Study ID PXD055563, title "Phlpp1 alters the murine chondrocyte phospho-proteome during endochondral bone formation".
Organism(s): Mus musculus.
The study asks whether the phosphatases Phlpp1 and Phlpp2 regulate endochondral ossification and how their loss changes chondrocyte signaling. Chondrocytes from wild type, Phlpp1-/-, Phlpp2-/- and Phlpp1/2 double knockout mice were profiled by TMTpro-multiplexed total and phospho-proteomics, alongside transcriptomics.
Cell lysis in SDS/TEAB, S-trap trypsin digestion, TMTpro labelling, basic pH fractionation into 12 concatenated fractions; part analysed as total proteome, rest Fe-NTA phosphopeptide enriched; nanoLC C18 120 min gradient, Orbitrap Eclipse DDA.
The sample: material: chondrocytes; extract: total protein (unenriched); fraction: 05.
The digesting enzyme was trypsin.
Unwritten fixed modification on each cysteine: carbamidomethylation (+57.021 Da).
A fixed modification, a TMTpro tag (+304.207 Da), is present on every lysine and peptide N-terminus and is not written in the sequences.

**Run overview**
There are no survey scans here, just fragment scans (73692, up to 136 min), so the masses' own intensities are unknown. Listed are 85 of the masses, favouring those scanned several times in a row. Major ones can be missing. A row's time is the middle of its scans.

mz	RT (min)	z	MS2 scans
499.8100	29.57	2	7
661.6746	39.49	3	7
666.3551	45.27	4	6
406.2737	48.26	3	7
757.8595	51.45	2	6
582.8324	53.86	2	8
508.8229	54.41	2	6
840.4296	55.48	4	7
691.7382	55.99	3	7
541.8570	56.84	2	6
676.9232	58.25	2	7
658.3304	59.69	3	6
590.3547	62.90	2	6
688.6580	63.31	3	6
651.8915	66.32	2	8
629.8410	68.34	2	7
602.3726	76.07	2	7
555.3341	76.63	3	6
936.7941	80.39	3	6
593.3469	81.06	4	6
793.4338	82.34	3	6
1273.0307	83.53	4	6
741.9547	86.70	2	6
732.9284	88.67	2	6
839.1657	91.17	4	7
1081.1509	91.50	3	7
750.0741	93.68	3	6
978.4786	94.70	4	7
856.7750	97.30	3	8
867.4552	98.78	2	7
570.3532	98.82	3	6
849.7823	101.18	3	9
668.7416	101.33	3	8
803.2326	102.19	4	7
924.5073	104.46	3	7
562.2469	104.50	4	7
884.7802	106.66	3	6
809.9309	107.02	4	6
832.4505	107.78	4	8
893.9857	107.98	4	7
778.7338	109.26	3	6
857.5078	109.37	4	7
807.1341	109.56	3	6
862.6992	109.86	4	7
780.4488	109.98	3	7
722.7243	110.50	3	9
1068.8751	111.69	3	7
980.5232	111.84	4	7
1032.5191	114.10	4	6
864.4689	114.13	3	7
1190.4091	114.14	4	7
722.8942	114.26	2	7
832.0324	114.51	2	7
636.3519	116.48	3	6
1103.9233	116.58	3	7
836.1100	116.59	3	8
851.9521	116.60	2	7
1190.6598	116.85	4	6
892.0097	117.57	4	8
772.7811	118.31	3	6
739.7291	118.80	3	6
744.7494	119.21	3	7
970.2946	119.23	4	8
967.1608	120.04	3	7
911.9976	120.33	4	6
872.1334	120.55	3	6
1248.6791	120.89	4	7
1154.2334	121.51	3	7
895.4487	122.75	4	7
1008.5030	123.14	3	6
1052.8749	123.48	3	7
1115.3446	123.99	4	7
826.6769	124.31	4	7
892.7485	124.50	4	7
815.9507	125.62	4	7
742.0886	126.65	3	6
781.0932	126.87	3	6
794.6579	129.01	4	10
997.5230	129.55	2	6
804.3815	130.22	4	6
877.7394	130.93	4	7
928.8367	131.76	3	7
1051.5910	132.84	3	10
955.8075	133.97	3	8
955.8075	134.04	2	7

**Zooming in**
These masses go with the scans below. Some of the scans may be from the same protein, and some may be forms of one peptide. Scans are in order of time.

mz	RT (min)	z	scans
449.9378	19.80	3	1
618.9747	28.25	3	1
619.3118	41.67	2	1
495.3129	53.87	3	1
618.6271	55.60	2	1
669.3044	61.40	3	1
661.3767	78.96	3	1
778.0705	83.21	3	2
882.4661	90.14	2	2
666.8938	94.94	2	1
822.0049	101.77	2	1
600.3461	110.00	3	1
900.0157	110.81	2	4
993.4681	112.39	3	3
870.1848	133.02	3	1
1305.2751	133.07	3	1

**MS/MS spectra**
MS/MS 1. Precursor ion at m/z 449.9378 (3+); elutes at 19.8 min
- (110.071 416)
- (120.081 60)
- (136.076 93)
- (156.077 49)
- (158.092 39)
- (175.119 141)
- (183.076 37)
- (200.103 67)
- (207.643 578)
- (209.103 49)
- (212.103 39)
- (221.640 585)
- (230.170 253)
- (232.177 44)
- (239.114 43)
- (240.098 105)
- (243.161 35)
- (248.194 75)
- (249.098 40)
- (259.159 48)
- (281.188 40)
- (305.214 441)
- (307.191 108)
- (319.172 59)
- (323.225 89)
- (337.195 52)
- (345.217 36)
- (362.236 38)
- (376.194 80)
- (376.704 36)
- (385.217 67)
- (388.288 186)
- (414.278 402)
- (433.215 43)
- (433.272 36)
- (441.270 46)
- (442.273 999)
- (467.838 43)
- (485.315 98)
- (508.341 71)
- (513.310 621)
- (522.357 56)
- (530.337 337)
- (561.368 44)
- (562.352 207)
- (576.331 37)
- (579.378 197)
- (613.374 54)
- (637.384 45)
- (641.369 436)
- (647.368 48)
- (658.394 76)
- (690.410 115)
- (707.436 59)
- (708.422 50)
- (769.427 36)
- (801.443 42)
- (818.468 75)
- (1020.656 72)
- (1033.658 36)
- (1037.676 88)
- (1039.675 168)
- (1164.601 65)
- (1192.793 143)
Sequence: AHQAGQK 50%; HAQAGQK 25%; something else 25%
The peaks leave doubt about the order of one residue pair.
Source protein: Coiled-coil and C2 domain-containing protein 1B (Cc2d1b, Q8BRN9), if the peptide is right
Marked peaks (best match): 110.071 is Imm-H, 305.214 is whole tag, 376.704 is b5-NH3²⁺, 385.217 is b5²⁺, 485.315 is a2, 513.310 is b2, 561.368 is y2-H2O, 562.352 is y2-NH3, 579.378 is y2, 613.374 is a3, 641.369 is b3, 690.410 is y4-NH3, 707.436 is y4, 769.427 is b5, 818.468 is y5-NH3

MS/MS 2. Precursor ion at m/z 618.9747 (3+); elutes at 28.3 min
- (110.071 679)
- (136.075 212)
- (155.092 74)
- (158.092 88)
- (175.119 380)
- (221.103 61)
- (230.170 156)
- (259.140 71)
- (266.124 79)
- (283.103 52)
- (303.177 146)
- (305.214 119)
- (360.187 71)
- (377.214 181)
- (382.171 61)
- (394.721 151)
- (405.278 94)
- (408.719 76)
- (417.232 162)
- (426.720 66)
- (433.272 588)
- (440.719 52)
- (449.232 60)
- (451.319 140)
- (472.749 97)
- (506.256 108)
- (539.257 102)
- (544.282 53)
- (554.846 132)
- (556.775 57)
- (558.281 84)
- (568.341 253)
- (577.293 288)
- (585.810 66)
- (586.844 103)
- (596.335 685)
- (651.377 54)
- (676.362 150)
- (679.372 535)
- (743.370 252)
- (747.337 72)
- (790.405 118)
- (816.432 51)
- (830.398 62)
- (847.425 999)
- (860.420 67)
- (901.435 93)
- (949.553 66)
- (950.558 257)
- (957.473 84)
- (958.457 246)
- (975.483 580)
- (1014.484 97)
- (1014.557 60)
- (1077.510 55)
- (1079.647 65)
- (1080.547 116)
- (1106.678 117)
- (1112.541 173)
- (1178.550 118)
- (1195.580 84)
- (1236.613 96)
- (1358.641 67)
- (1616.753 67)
Sequence: QYM[Oxidation]HQGNVAETTR 99%
Source protein: Coiled-coil and C2 domain-containing protein 1B (Cc2d1b, Q8BRN9)
Marked peaks: 110.071 is Imm-H, 136.075 is Imm-Y, 158.092 is y1-NH3, 175.119 is y1, 259.140 is y2-NH3, 266.124 is internal HQ, 305.214 is whole tag, 360.187 is y3-NH3, 377.214 is y3, 405.278 is a1, 433.272 is b1, 440.719 is b4²⁺, 506.256 is y4, 556.775 is y10²⁺, 568.341 is a2, 577.293 is y5, 596.335 is b2, 676.362 is y6, 679.372 is b3-CH4SO, 743.370 is b3, 790.405 is y7, 816.432 is b4-CH4SO, 830.398 is y8-NH3, 847.425 is y8, 957.473 is y9-H2O, 958.457 is y9-NH3, 975.483 is y9, 1112.541 is y10, 1195.580 is y11-CH4SO, 1358.641 is y12-CH4SO

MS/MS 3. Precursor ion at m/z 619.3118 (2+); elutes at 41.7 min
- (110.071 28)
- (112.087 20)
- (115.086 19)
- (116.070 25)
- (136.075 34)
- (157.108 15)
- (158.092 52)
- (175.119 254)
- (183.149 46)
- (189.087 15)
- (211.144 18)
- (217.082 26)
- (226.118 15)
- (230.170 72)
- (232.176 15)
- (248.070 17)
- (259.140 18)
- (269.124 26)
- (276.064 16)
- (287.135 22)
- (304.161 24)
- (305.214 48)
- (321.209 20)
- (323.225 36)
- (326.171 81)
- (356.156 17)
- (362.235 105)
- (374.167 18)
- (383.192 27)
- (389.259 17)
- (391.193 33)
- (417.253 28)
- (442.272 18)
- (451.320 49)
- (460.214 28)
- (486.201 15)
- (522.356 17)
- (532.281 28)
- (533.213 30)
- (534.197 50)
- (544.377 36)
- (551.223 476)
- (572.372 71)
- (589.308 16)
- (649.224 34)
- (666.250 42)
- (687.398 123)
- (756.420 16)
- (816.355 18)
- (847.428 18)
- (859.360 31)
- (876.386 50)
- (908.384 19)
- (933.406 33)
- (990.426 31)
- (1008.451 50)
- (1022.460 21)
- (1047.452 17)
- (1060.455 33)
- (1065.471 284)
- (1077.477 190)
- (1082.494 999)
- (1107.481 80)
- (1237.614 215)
Sequence: GPLDCSER 99%
Source protein: Cation-independent mannose-6-phosphate receptor (Igf2r, Q07113)
Marked peaks: 112.087 is Imm-R-NH3, 157.108 is y1-H2O, 158.092 is y1-NH3, 175.119 is y1, 287.135 is y2-NH3, 304.161 is y2, 305.214 is whole tag, 326.171 is internal PLD, 362.235 is b1, 374.167 is y3-NH3, 391.193 is y3, 486.201 is internal PLDC, 533.213 is y4-H2O, 534.197 is y4-NH3, 544.377 is a3, 551.223 is y4, 572.372 is b3, 649.224 is y5-NH3, 666.250 is y5, 687.398 is b4, 847.428 is b5, 859.360 is y7-NH3, 876.386 is y7, 1237.614 is prec

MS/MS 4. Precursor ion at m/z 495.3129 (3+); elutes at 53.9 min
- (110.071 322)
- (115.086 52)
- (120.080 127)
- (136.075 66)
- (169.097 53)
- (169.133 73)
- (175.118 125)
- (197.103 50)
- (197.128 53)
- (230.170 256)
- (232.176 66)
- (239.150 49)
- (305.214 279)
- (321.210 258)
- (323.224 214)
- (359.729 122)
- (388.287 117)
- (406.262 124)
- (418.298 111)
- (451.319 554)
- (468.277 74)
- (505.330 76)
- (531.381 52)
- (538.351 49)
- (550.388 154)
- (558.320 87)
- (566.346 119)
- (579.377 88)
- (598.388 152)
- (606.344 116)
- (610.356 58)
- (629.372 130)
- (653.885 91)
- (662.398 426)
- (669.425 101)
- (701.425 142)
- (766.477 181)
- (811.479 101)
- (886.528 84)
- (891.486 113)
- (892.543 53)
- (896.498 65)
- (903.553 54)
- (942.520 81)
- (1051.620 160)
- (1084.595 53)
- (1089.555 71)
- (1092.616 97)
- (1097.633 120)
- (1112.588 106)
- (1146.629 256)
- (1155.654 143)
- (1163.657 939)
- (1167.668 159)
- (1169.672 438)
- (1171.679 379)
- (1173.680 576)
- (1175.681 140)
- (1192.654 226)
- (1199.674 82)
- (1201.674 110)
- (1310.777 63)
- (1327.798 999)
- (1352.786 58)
Sequence: TVGRPAFK 99%
Source protein: Cation-independent mannose-6-phosphate receptor (Igf2r, Q07113)
Marked peaks: 120.080 is Imm-F, 305.214 is whole tag, 359.729 is b4²⁺, 406.262 is b1, 451.319 is y1, 505.330 is b2, 598.388 is y2, 669.425 is y3, 701.425 is b4-NH3, 766.477 is y4

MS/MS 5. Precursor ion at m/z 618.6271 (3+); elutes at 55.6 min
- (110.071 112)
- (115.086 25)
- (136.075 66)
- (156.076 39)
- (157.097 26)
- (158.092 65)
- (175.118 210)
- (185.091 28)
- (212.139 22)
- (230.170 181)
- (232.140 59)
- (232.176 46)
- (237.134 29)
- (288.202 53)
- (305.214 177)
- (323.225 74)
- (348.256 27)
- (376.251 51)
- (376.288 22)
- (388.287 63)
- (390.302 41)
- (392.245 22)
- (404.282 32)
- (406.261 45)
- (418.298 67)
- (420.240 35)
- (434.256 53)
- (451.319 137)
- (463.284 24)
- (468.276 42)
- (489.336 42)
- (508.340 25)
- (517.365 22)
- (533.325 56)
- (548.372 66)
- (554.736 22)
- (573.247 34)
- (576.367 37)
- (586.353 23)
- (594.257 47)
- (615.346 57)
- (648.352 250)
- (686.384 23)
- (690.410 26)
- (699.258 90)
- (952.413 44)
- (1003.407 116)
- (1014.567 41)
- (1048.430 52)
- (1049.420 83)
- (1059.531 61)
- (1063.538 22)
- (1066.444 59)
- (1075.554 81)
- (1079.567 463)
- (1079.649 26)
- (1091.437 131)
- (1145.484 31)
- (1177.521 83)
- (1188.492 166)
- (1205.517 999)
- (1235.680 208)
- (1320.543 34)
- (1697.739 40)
Sequence: unidentified

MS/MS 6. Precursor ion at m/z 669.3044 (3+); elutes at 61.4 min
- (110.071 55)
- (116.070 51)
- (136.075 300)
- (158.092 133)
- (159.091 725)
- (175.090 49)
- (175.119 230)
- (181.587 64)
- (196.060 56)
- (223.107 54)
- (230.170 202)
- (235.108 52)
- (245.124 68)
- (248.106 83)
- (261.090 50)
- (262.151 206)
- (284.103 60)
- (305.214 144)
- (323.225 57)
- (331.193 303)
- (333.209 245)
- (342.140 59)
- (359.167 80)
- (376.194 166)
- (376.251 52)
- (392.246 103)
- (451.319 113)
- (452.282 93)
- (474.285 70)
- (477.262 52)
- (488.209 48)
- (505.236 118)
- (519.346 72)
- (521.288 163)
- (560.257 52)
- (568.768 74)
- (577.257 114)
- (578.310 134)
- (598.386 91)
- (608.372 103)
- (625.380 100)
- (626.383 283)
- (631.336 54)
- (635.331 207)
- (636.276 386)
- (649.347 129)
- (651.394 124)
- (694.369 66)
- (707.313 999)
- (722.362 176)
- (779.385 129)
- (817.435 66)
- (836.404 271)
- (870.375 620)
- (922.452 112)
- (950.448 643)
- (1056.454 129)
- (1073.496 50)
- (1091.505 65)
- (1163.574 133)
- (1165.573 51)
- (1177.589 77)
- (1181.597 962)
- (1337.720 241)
Sequence: SEGGSGGNWYAMENSR 99%
Source protein: Cation-independent mannose-6-phosphate receptor (Igf2r, Q07113)
Marked peaks: 136.075 is Imm-Y, 158.092 is y1-NH3, 159.091 is Imm-W, 175.119 is y1, 235.108 is internal YA, 245.124 is y2-NH3, 261.090 is internal ME, 262.151 is y2, 305.214 is whole tag, 359.167 is y3-NH3, 376.194 is y3, 392.246 is b1, 488.209 is y4-NH3, 505.236 is y4, 521.288 is b2, 578.310 is b3, 635.331 is b4, 636.276 is y5, 694.369 is a5, 707.313 is y6, 722.362 is b5, 779.385 is b6, 836.404 is b7, 870.375 is y7, 922.452 is a8, 950.448 is b8, 1056.454 is y8

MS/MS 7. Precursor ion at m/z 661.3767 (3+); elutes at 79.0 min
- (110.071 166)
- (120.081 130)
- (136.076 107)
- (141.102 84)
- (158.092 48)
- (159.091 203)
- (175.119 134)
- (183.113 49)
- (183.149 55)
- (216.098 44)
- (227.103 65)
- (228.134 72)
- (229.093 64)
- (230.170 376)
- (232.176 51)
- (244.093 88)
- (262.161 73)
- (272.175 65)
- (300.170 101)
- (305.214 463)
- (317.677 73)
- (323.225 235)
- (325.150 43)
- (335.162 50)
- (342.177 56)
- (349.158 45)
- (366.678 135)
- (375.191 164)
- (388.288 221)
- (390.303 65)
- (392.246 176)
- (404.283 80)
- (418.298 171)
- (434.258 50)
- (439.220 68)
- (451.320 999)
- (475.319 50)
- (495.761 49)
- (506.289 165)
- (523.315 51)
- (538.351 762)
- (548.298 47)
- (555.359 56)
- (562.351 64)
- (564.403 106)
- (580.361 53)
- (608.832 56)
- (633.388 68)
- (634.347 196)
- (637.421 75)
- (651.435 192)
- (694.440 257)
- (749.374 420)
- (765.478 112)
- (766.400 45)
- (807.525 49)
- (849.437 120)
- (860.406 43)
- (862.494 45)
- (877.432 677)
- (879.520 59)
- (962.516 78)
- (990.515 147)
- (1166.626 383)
Sequence: SNQDQILNNLSK 99%
Source protein: Procollagen C-endopeptidase enhancer 1 (Pcolce, Q61398)
Marked peaks: 216.098 is internal QD-CO, 228.134 is internal LN, 229.093 is internal NN, 244.093 is internal QD, 305.214 is whole tag, 342.177 is internal LNN, 392.246 is b1, 451.320 is y1, 506.289 is b2, 538.351 is y2, 634.347 is b3, 651.435 is y3, 749.374 is b4, 765.478 is y4, 849.437 is a5, 860.406 is b5-NH3, 862.494 is y5-NH3, 877.432 is b5, 879.520 is y5, 962.516 is a6, 990.515 is b6

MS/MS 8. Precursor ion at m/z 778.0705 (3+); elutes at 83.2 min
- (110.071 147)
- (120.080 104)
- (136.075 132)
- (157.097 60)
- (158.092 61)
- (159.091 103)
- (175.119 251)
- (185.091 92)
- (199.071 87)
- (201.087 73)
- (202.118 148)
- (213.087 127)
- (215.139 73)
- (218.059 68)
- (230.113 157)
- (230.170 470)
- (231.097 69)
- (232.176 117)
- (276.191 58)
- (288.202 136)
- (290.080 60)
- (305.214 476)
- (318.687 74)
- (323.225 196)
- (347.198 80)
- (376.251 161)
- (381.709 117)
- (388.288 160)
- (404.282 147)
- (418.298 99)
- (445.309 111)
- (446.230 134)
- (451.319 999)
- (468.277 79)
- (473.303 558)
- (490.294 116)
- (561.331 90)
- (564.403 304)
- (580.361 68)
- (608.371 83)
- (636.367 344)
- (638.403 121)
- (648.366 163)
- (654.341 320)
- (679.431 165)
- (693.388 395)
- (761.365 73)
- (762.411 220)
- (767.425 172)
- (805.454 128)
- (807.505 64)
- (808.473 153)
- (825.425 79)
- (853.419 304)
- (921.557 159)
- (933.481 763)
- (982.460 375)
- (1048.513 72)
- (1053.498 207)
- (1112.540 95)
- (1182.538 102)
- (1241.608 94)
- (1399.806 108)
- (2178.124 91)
Sequence: PAYGCEAETQIEDIK 99%
Source protein: Cation-independent mannose-6-phosphate receptor (Igf2r, Q07113)
Marked peaks: 136.075 is Imm-Y, 305.214 is whole tag, 445.309 is a2, 451.319 is y1, 473.303 is b2, 564.403 is y2, 608.371 is a3, 636.367 is b3, 679.431 is y3, 693.388 is b4, 808.473 is y4, 825.425 is a5, 853.419 is b5, 921.557 is y5, 982.460 is b6, 1053.498 is b7, 1182.538 is b8

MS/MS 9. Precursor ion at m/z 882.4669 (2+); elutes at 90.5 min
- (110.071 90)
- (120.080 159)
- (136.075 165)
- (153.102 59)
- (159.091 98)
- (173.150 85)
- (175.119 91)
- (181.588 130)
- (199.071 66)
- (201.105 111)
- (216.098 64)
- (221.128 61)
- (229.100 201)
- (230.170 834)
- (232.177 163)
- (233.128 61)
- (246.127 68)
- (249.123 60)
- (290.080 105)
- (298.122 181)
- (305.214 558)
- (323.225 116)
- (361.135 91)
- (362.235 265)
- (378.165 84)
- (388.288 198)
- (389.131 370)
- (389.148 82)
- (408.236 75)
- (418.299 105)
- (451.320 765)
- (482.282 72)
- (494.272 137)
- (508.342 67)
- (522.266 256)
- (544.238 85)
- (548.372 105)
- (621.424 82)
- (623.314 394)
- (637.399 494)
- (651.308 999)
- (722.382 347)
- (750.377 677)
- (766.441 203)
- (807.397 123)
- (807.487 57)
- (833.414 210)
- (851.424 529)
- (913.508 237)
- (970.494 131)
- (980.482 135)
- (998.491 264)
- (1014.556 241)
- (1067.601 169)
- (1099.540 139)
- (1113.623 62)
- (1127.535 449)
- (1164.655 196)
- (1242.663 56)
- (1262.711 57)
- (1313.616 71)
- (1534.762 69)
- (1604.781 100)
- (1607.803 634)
Sequence: GCEVTFEWK 99%
Source protein: Cation-independent mannose-6-phosphate receptor (Igf2r, Q07113)
Marked peaks: 120.080 is Imm-F, 159.091 is Imm-W, 221.128 is internal TF-CO, 249.123 is internal TF, 290.080 is internal CE, 305.214 is whole tag, 362.235 is b1, 378.165 is internal TFE, 389.148 is internal CEV, 451.320 is y1, 494.272 is a2, 522.266 is b2, 623.314 is a3, 637.399 is y2, 651.308 is b3, 722.382 is a4, 750.377 is b4, 766.441 is y3, 833.414 is b5-H2O, 851.424 is b5, 913.508 is y4, 970.494 is a6, 980.482 is b6-H2O, 998.491 is b6, 1014.556 is y5, 1099.540 is a7, 1113.623 is y6, 1127.535 is b7, 1242.663 is y7, 1313.616 is b8

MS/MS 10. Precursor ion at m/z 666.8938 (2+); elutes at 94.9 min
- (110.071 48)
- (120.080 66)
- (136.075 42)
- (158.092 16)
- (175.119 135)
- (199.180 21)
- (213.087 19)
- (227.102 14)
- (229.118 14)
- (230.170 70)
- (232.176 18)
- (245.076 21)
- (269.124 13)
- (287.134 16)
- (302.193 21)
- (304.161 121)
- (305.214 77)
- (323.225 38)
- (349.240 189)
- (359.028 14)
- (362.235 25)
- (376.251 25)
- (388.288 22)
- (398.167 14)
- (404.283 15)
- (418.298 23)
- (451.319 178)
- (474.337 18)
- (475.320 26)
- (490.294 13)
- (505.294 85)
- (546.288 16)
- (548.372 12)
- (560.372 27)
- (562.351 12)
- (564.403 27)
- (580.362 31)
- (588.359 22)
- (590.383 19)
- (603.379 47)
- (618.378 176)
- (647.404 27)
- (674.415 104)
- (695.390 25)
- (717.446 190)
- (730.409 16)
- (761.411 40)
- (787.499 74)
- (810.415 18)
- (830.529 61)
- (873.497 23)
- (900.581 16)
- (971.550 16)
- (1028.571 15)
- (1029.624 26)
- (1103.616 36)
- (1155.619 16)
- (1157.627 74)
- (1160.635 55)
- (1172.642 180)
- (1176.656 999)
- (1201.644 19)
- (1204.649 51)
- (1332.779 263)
Sequence: GLQALLEER 99%
Source protein: Coiled-coil and C2 domain-containing protein 1B (Cc2d1b, Q8BRN9)
Marked peaks: 158.092 is y1-NH3, 175.119 is y1, 287.134 is y2-NH3, 304.161 is y2, 305.214 is whole tag, 362.235 is b1, 475.320 is b2, 546.288 is y4, 603.379 is b3, 674.415 is b4, 730.409 is y6, 787.499 is b5, 900.581 is b6, 971.550 is y8, 1029.624 is b7, 1332.779 is prec
Apparently also in the isolation window: AELVLIDEDDEK (3+), giving 451.319 is y1, 505.294 is b2, 580.362 is y2, 618.378 is b3, 695.390 is y3, 717.446 is b4, 810.415 is y4, 830.529 is b5

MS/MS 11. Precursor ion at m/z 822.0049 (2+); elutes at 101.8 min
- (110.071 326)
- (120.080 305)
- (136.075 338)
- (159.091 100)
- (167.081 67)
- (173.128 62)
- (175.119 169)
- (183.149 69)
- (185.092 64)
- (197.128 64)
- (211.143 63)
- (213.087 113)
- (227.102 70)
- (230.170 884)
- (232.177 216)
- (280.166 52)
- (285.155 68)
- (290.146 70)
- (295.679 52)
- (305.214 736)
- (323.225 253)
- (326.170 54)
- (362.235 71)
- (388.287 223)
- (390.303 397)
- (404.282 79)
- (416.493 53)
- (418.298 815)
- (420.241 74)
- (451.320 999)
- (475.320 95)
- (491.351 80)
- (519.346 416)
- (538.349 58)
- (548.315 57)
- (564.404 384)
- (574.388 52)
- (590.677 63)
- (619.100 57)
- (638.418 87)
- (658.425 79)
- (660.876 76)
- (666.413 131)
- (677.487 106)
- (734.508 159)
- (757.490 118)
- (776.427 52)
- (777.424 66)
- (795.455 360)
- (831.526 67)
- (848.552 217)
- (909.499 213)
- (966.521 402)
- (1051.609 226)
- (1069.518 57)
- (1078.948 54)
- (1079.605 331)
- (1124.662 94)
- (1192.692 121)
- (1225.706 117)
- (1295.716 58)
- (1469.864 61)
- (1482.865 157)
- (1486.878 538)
Sequence: LTFENGLLK 99%
Source protein: Cation-independent mannose-6-phosphate receptor (Igf2r, Q07113)
Marked peaks: 120.080 is Imm-F, 285.155 is internal NGL, 305.214 is whole tag, 390.303 is a1, 418.298 is b1, 451.320 is y1, 491.351 is a2, 519.346 is b2, 564.404 is y2, 638.418 is a3, 666.413 is b3, 677.487 is y3, 734.508 is y4, 795.455 is b4, 831.526 is y5-NH3, 848.552 is y5, 909.499 is b5, 966.521 is b6, 1051.609 is a7, 1079.605 is b7, 1124.662 is y7, 1192.692 is b8, 1225.706 is y8

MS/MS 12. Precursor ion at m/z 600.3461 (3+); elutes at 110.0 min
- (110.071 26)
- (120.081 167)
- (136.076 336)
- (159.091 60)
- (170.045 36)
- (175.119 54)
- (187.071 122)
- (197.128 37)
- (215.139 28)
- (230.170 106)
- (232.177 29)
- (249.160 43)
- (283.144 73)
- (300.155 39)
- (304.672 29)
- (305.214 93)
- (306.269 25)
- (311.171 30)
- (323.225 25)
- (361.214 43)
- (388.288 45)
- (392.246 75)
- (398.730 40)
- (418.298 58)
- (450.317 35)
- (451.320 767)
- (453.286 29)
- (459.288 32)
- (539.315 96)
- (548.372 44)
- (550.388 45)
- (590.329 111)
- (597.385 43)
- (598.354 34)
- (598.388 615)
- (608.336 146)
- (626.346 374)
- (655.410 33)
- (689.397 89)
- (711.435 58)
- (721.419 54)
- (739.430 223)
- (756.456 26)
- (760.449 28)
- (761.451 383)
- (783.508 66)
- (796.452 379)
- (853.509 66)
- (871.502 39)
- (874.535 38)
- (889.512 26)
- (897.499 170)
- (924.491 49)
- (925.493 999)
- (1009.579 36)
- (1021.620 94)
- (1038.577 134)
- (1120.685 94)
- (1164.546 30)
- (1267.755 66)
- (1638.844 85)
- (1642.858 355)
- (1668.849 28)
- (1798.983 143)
Sequence: SFSLGEIYFK 99%
Source protein: Cation-independent mannose-6-phosphate receptor (Igf2r, Q07113)
Marked peaks: 120.081 is Imm-F, 136.076 is Imm-Y, 187.071 is internal GE, 300.155 is internal LGE, 305.214 is whole tag, 392.246 is b1, 451.320 is y1, 539.315 is b2, 598.354 is a3, 598.388 is y2, 608.336 is b3-H2O, 626.346 is b3, 711.435 is a4, 721.419 is b4-H2O, 739.430 is b4, 761.451 is y3, 796.452 is b5, 874.535 is y4, 897.499 is a6, 925.493 is b6, 1038.577 is b7

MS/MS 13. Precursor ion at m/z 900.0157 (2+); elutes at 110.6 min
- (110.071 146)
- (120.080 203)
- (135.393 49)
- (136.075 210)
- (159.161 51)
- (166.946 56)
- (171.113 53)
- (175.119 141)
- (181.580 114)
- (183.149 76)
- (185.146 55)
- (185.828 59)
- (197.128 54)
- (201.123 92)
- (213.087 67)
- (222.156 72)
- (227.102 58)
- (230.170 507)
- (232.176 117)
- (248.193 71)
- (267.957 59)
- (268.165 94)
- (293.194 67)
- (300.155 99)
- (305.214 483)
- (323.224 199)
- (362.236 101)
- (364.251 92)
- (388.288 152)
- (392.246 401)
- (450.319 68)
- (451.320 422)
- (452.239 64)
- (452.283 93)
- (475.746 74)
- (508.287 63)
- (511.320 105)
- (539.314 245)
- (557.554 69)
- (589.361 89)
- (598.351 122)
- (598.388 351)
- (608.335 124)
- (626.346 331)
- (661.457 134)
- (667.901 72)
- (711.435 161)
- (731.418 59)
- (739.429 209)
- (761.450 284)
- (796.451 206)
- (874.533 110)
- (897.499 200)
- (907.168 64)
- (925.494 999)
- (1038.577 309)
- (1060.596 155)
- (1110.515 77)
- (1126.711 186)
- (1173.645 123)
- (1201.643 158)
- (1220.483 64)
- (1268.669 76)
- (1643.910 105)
The same neutral mass as scan 12, at another charge. Recurring here: that scan's b4, b5, b6, b7, y1, y2, y3 and y4.
Sequence: SFSLGEIYFK 99%
Source protein: Cation-independent mannose-6-phosphate receptor (Igf2r, Q07113)
Marked peaks: 120.080 is Imm-F, 136.075 is Imm-Y, 171.113 is internal LG, 201.123 is internal SL, 300.155 is internal LGE, 305.214 is whole tag, 364.251 is a1, 392.246 is b1, 451.320 is y1, 511.320 is a2, 539.314 is b2, 598.351 is a3, 598.388 is y2, 608.335 is b3-H2O, 626.346 is b3, 711.435 is a4, 739.429 is b4, 761.450 is y3, 796.451 is b5, 874.533 is y4, 897.499 is a6, 925.494 is b6, 1038.577 is b7, 1060.596 is y6, 1173.645 is a8, 1201.643 is b8

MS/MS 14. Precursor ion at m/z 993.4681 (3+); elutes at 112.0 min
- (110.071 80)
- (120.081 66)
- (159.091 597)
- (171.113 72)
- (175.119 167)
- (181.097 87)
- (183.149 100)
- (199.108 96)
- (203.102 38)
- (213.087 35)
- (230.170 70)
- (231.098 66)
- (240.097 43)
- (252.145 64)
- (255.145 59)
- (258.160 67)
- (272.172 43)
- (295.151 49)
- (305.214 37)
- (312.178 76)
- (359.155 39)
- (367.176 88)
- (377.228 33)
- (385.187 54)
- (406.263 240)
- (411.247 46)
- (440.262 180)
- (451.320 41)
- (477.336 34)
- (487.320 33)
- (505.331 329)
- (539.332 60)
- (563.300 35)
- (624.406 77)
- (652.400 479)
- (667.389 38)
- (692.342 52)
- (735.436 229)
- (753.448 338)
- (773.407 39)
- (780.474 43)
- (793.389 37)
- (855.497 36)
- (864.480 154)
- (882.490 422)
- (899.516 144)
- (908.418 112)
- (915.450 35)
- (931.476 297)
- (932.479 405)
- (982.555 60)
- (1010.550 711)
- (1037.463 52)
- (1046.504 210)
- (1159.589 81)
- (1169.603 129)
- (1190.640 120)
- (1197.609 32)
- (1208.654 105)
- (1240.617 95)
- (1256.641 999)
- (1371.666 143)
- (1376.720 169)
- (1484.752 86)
Sequence: EEETDENETEWLMEEIQVPAPR 99%
Source protein: Cation-independent mannose-6-phosphate receptor (Igf2r, Q07113)
Marked peaks: 159.091 is Imm-W, 175.119 is y1, 255.145 is y2-NH3, 272.172 is y2, 305.214 is whole tag, 406.263 is a1, 440.262 is y4, 539.332 is y5, 563.300 is b2, 667.389 is y6, 692.342 is b3, 780.474 is y7, 793.389 is b4, 908.418 is b5, 1037.463 is b6, 1169.603 is y10
Apparently also in the isolation window: TVFTEQPTWVIDPIDGTTNFVHR (3+), giving 312.178 is y2, 411.247 is y3, 505.331 is b2, 652.400 is b3, 753.448 is b4, 773.407 is y6, 882.490 is b5, 931.476 is y8, 1010.550 is b6, 1046.504 is y9, 1159.589 is y10, 1208.654 is b8, 1256.641 is y11, 1371.666 is y12, 1484.752 is y13

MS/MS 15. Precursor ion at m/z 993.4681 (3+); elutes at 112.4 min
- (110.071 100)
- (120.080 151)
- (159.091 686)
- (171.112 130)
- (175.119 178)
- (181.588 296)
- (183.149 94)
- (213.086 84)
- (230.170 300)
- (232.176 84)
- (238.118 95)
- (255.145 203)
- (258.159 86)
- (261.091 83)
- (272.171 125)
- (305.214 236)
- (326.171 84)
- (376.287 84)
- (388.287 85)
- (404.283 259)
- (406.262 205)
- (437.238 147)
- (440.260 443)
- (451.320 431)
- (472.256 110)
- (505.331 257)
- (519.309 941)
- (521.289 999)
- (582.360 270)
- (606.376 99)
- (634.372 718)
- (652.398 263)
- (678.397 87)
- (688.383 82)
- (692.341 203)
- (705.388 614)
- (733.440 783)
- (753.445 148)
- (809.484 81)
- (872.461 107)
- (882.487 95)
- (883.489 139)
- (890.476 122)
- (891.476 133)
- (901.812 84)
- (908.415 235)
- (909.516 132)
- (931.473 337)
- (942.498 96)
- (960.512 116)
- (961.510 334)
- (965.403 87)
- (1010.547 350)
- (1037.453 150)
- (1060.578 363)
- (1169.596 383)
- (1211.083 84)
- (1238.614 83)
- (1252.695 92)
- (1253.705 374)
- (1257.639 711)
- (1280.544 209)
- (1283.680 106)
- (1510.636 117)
The same precursor as scan 14 and at about the same time. Recurring here: that scan's b3, b5, b6, y1, y2, y4 and y10.
Sequence: EEETDENETEWLMEEIQVPAPR 90%
Source protein: Cation-independent mannose-6-phosphate receptor (Igf2r, Q07113)
Marked peaks: 159.091 is Imm-W, 175.119 is y1, 255.145 is y2-NH3, 272.171 is y2, 305.214 is whole tag, 406.262 is a1, 440.260 is y4, 692.341 is b3, 908.415 is b5, 909.516 is y8, 1037.453 is b6, 1169.596 is y10, 1280.544 is b8, 1510.636 is b10
Apparently also in the isolation window: TVFTEQPTWVIDPIDGTTNFVHR (3+), giving 505.331 is b2, 652.398 is b3, 753.445 is b4, 882.487 is b5, 931.473 is y8, 1010.547 is b6

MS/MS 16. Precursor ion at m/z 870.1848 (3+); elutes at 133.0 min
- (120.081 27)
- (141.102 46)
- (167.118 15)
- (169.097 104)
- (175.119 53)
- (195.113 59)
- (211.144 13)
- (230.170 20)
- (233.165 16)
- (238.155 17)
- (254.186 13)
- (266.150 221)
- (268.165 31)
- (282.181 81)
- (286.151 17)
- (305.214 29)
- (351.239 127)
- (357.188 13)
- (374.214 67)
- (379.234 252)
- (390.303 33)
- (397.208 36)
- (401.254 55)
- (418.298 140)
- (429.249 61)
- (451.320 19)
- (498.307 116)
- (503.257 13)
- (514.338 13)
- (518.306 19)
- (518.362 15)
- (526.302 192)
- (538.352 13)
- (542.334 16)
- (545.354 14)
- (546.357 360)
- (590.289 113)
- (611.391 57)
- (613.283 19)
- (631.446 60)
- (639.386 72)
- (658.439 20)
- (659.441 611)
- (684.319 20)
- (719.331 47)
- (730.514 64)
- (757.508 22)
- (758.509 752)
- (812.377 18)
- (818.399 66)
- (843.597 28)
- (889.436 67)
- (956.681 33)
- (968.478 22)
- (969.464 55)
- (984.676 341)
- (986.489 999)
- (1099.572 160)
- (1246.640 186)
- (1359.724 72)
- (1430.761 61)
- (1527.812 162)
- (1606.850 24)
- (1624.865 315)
Sequence: LQLVLLPPALFIPAVESEAQR 99%
Source protein: Dipeptidyl peptidase 9 (Dpp9, Q8BVG4)
Marked peaks: 120.081 is Imm-F, 141.102 is internal PA-CO, 167.118 is internal PP-CO, 169.097 is internal PA, 175.119 is y1, 195.113 is internal PP, 211.144 is internal LP, 266.150 is internal PPA, 268.165 is internal PAV, 282.181 is internal PAL, 286.151 is y2-NH3, 305.214 is whole tag, 357.188 is y3-NH3, 374.214 is y3, 379.234 is internal LPPA, 390.303 is a1, 397.208 is internal PAVE, 418.298 is b1, 429.249 is internal PALF, 503.257 is y4, 518.362 is a2, 526.302 is internal PPALF, 542.334 is internal PALFI, 546.357 is b2, 590.289 is y5, 613.283 is internal PAVESE, 631.446 is a3, 639.386 is internal PPALFI, 659.441 is b3, 719.331 is y6, 730.514 is a4, 758.509 is b4, 818.399 is y7, 889.436 is y8, 956.681 is a6, 968.478 is y9-H2O, 969.464 is y9-NH3, 984.676 is b6, 986.489 is y9, 1099.572 is y10, 1246.640 is y11, 1359.724 is y12, 1430.761 is y13, 1527.812 is y14, 1606.850 is y15-H2O, 1624.865 is y15

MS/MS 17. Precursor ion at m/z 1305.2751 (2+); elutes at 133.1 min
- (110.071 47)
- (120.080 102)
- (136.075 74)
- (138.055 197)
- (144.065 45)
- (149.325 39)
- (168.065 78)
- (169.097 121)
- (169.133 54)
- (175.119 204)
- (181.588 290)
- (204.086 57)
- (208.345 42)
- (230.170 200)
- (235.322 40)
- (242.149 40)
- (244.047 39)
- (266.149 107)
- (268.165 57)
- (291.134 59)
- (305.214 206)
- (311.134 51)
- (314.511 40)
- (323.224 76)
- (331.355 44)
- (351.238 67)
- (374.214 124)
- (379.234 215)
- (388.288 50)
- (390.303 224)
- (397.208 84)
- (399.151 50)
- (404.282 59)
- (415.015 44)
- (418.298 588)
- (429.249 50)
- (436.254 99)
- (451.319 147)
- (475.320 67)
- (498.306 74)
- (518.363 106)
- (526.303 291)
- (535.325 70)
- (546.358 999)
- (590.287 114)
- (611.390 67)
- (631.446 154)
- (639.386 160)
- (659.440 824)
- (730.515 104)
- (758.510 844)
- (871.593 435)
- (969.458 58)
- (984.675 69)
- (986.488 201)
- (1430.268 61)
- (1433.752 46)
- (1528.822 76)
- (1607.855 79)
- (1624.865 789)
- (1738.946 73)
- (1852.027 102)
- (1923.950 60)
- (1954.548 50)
Sequence: LQLVLLPPALFIPAVESEAQR isolated at M+1 99%
Source protein: Dipeptidyl peptidase 9 (Dpp9, Q8BVG4)
Marked peaks: 120.080 is Imm-F, 169.097 is internal PA, 175.119 is y1, 242.149 is internal QL, 266.149 is internal PPA, 268.165 is internal PAV, 305.214 is whole tag, 374.214 is y3, 379.234 is internal LPPA, 390.303 is a1, 397.208 is internal PAVE, 418.298 is b1, 429.249 is internal PALF, 518.363 is a2, 526.303 is internal PPALF, 546.358 is b2, 590.287 is y5, 631.446 is a3, 639.386 is internal PPALFI, 659.440 is b3, 730.515 is a4, 758.510 is b4, 871.593 is b5, 969.458 is y9-NH3, 984.675 is b6, 986.488 is y9, 1624.865 is y15

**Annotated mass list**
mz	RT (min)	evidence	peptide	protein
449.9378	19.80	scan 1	AHQAGQK (uncertain)	Cc2d1b, if the peptide is right
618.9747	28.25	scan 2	QYM[Oxidation]HQGNVAETTR	Cc2d1b
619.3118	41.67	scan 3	GPLDCSER	Igf2r
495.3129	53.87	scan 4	TVGRPAFK	Igf2r
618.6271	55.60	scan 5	no label	-
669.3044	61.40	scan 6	SEGGSGGNWYAMENSR	Igf2r
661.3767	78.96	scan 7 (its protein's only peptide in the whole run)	SNQDQILNNLSK	Pcolce (rests on one peptide)
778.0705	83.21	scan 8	PAYGCEAETQIEDIK	Igf2r
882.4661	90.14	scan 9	GCEVTFEWK	Igf2r
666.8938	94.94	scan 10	GLQALLEER	Cc2d1b
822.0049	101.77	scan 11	LTFENGLLK	Igf2r
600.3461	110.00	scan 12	SFSLGEIYFK	Igf2r
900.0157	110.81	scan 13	SFSLGEIYFK	Igf2r
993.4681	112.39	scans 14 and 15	EEETDENETEWLMEEIQVPAPR	Igf2r
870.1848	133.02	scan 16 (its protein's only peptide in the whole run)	LQLVLLPPALFIPAVESEAQR	Dpp9 (rests on one peptide)
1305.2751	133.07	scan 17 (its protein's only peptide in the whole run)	LQLVLLPPALFIPAVESEAQR isolated at M+1	Dpp9 (rests on one peptide)

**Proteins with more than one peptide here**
- Scans 2 and 10: 2 peptides of Coiled-coil and C2 domain-containing protein 1B (Cc2d1b, Q8BRN9). These scans cover residues 164-172 and 630-642 of its 848 residues. Scan 1 may belong here too.
- Scans 3, 4, 6, 8, 9, 11, 12, 13, 14 and 15: 8 peptides of Cation-independent mannose-6-phosphate receptor (Igf2r, Q07113). These scans cover residues 779-794, 977-991, 1295-1303, 1967-1975, 2028-2035, 2092-2099, 2140-2149 and 2349-2370 of its 2483 residues.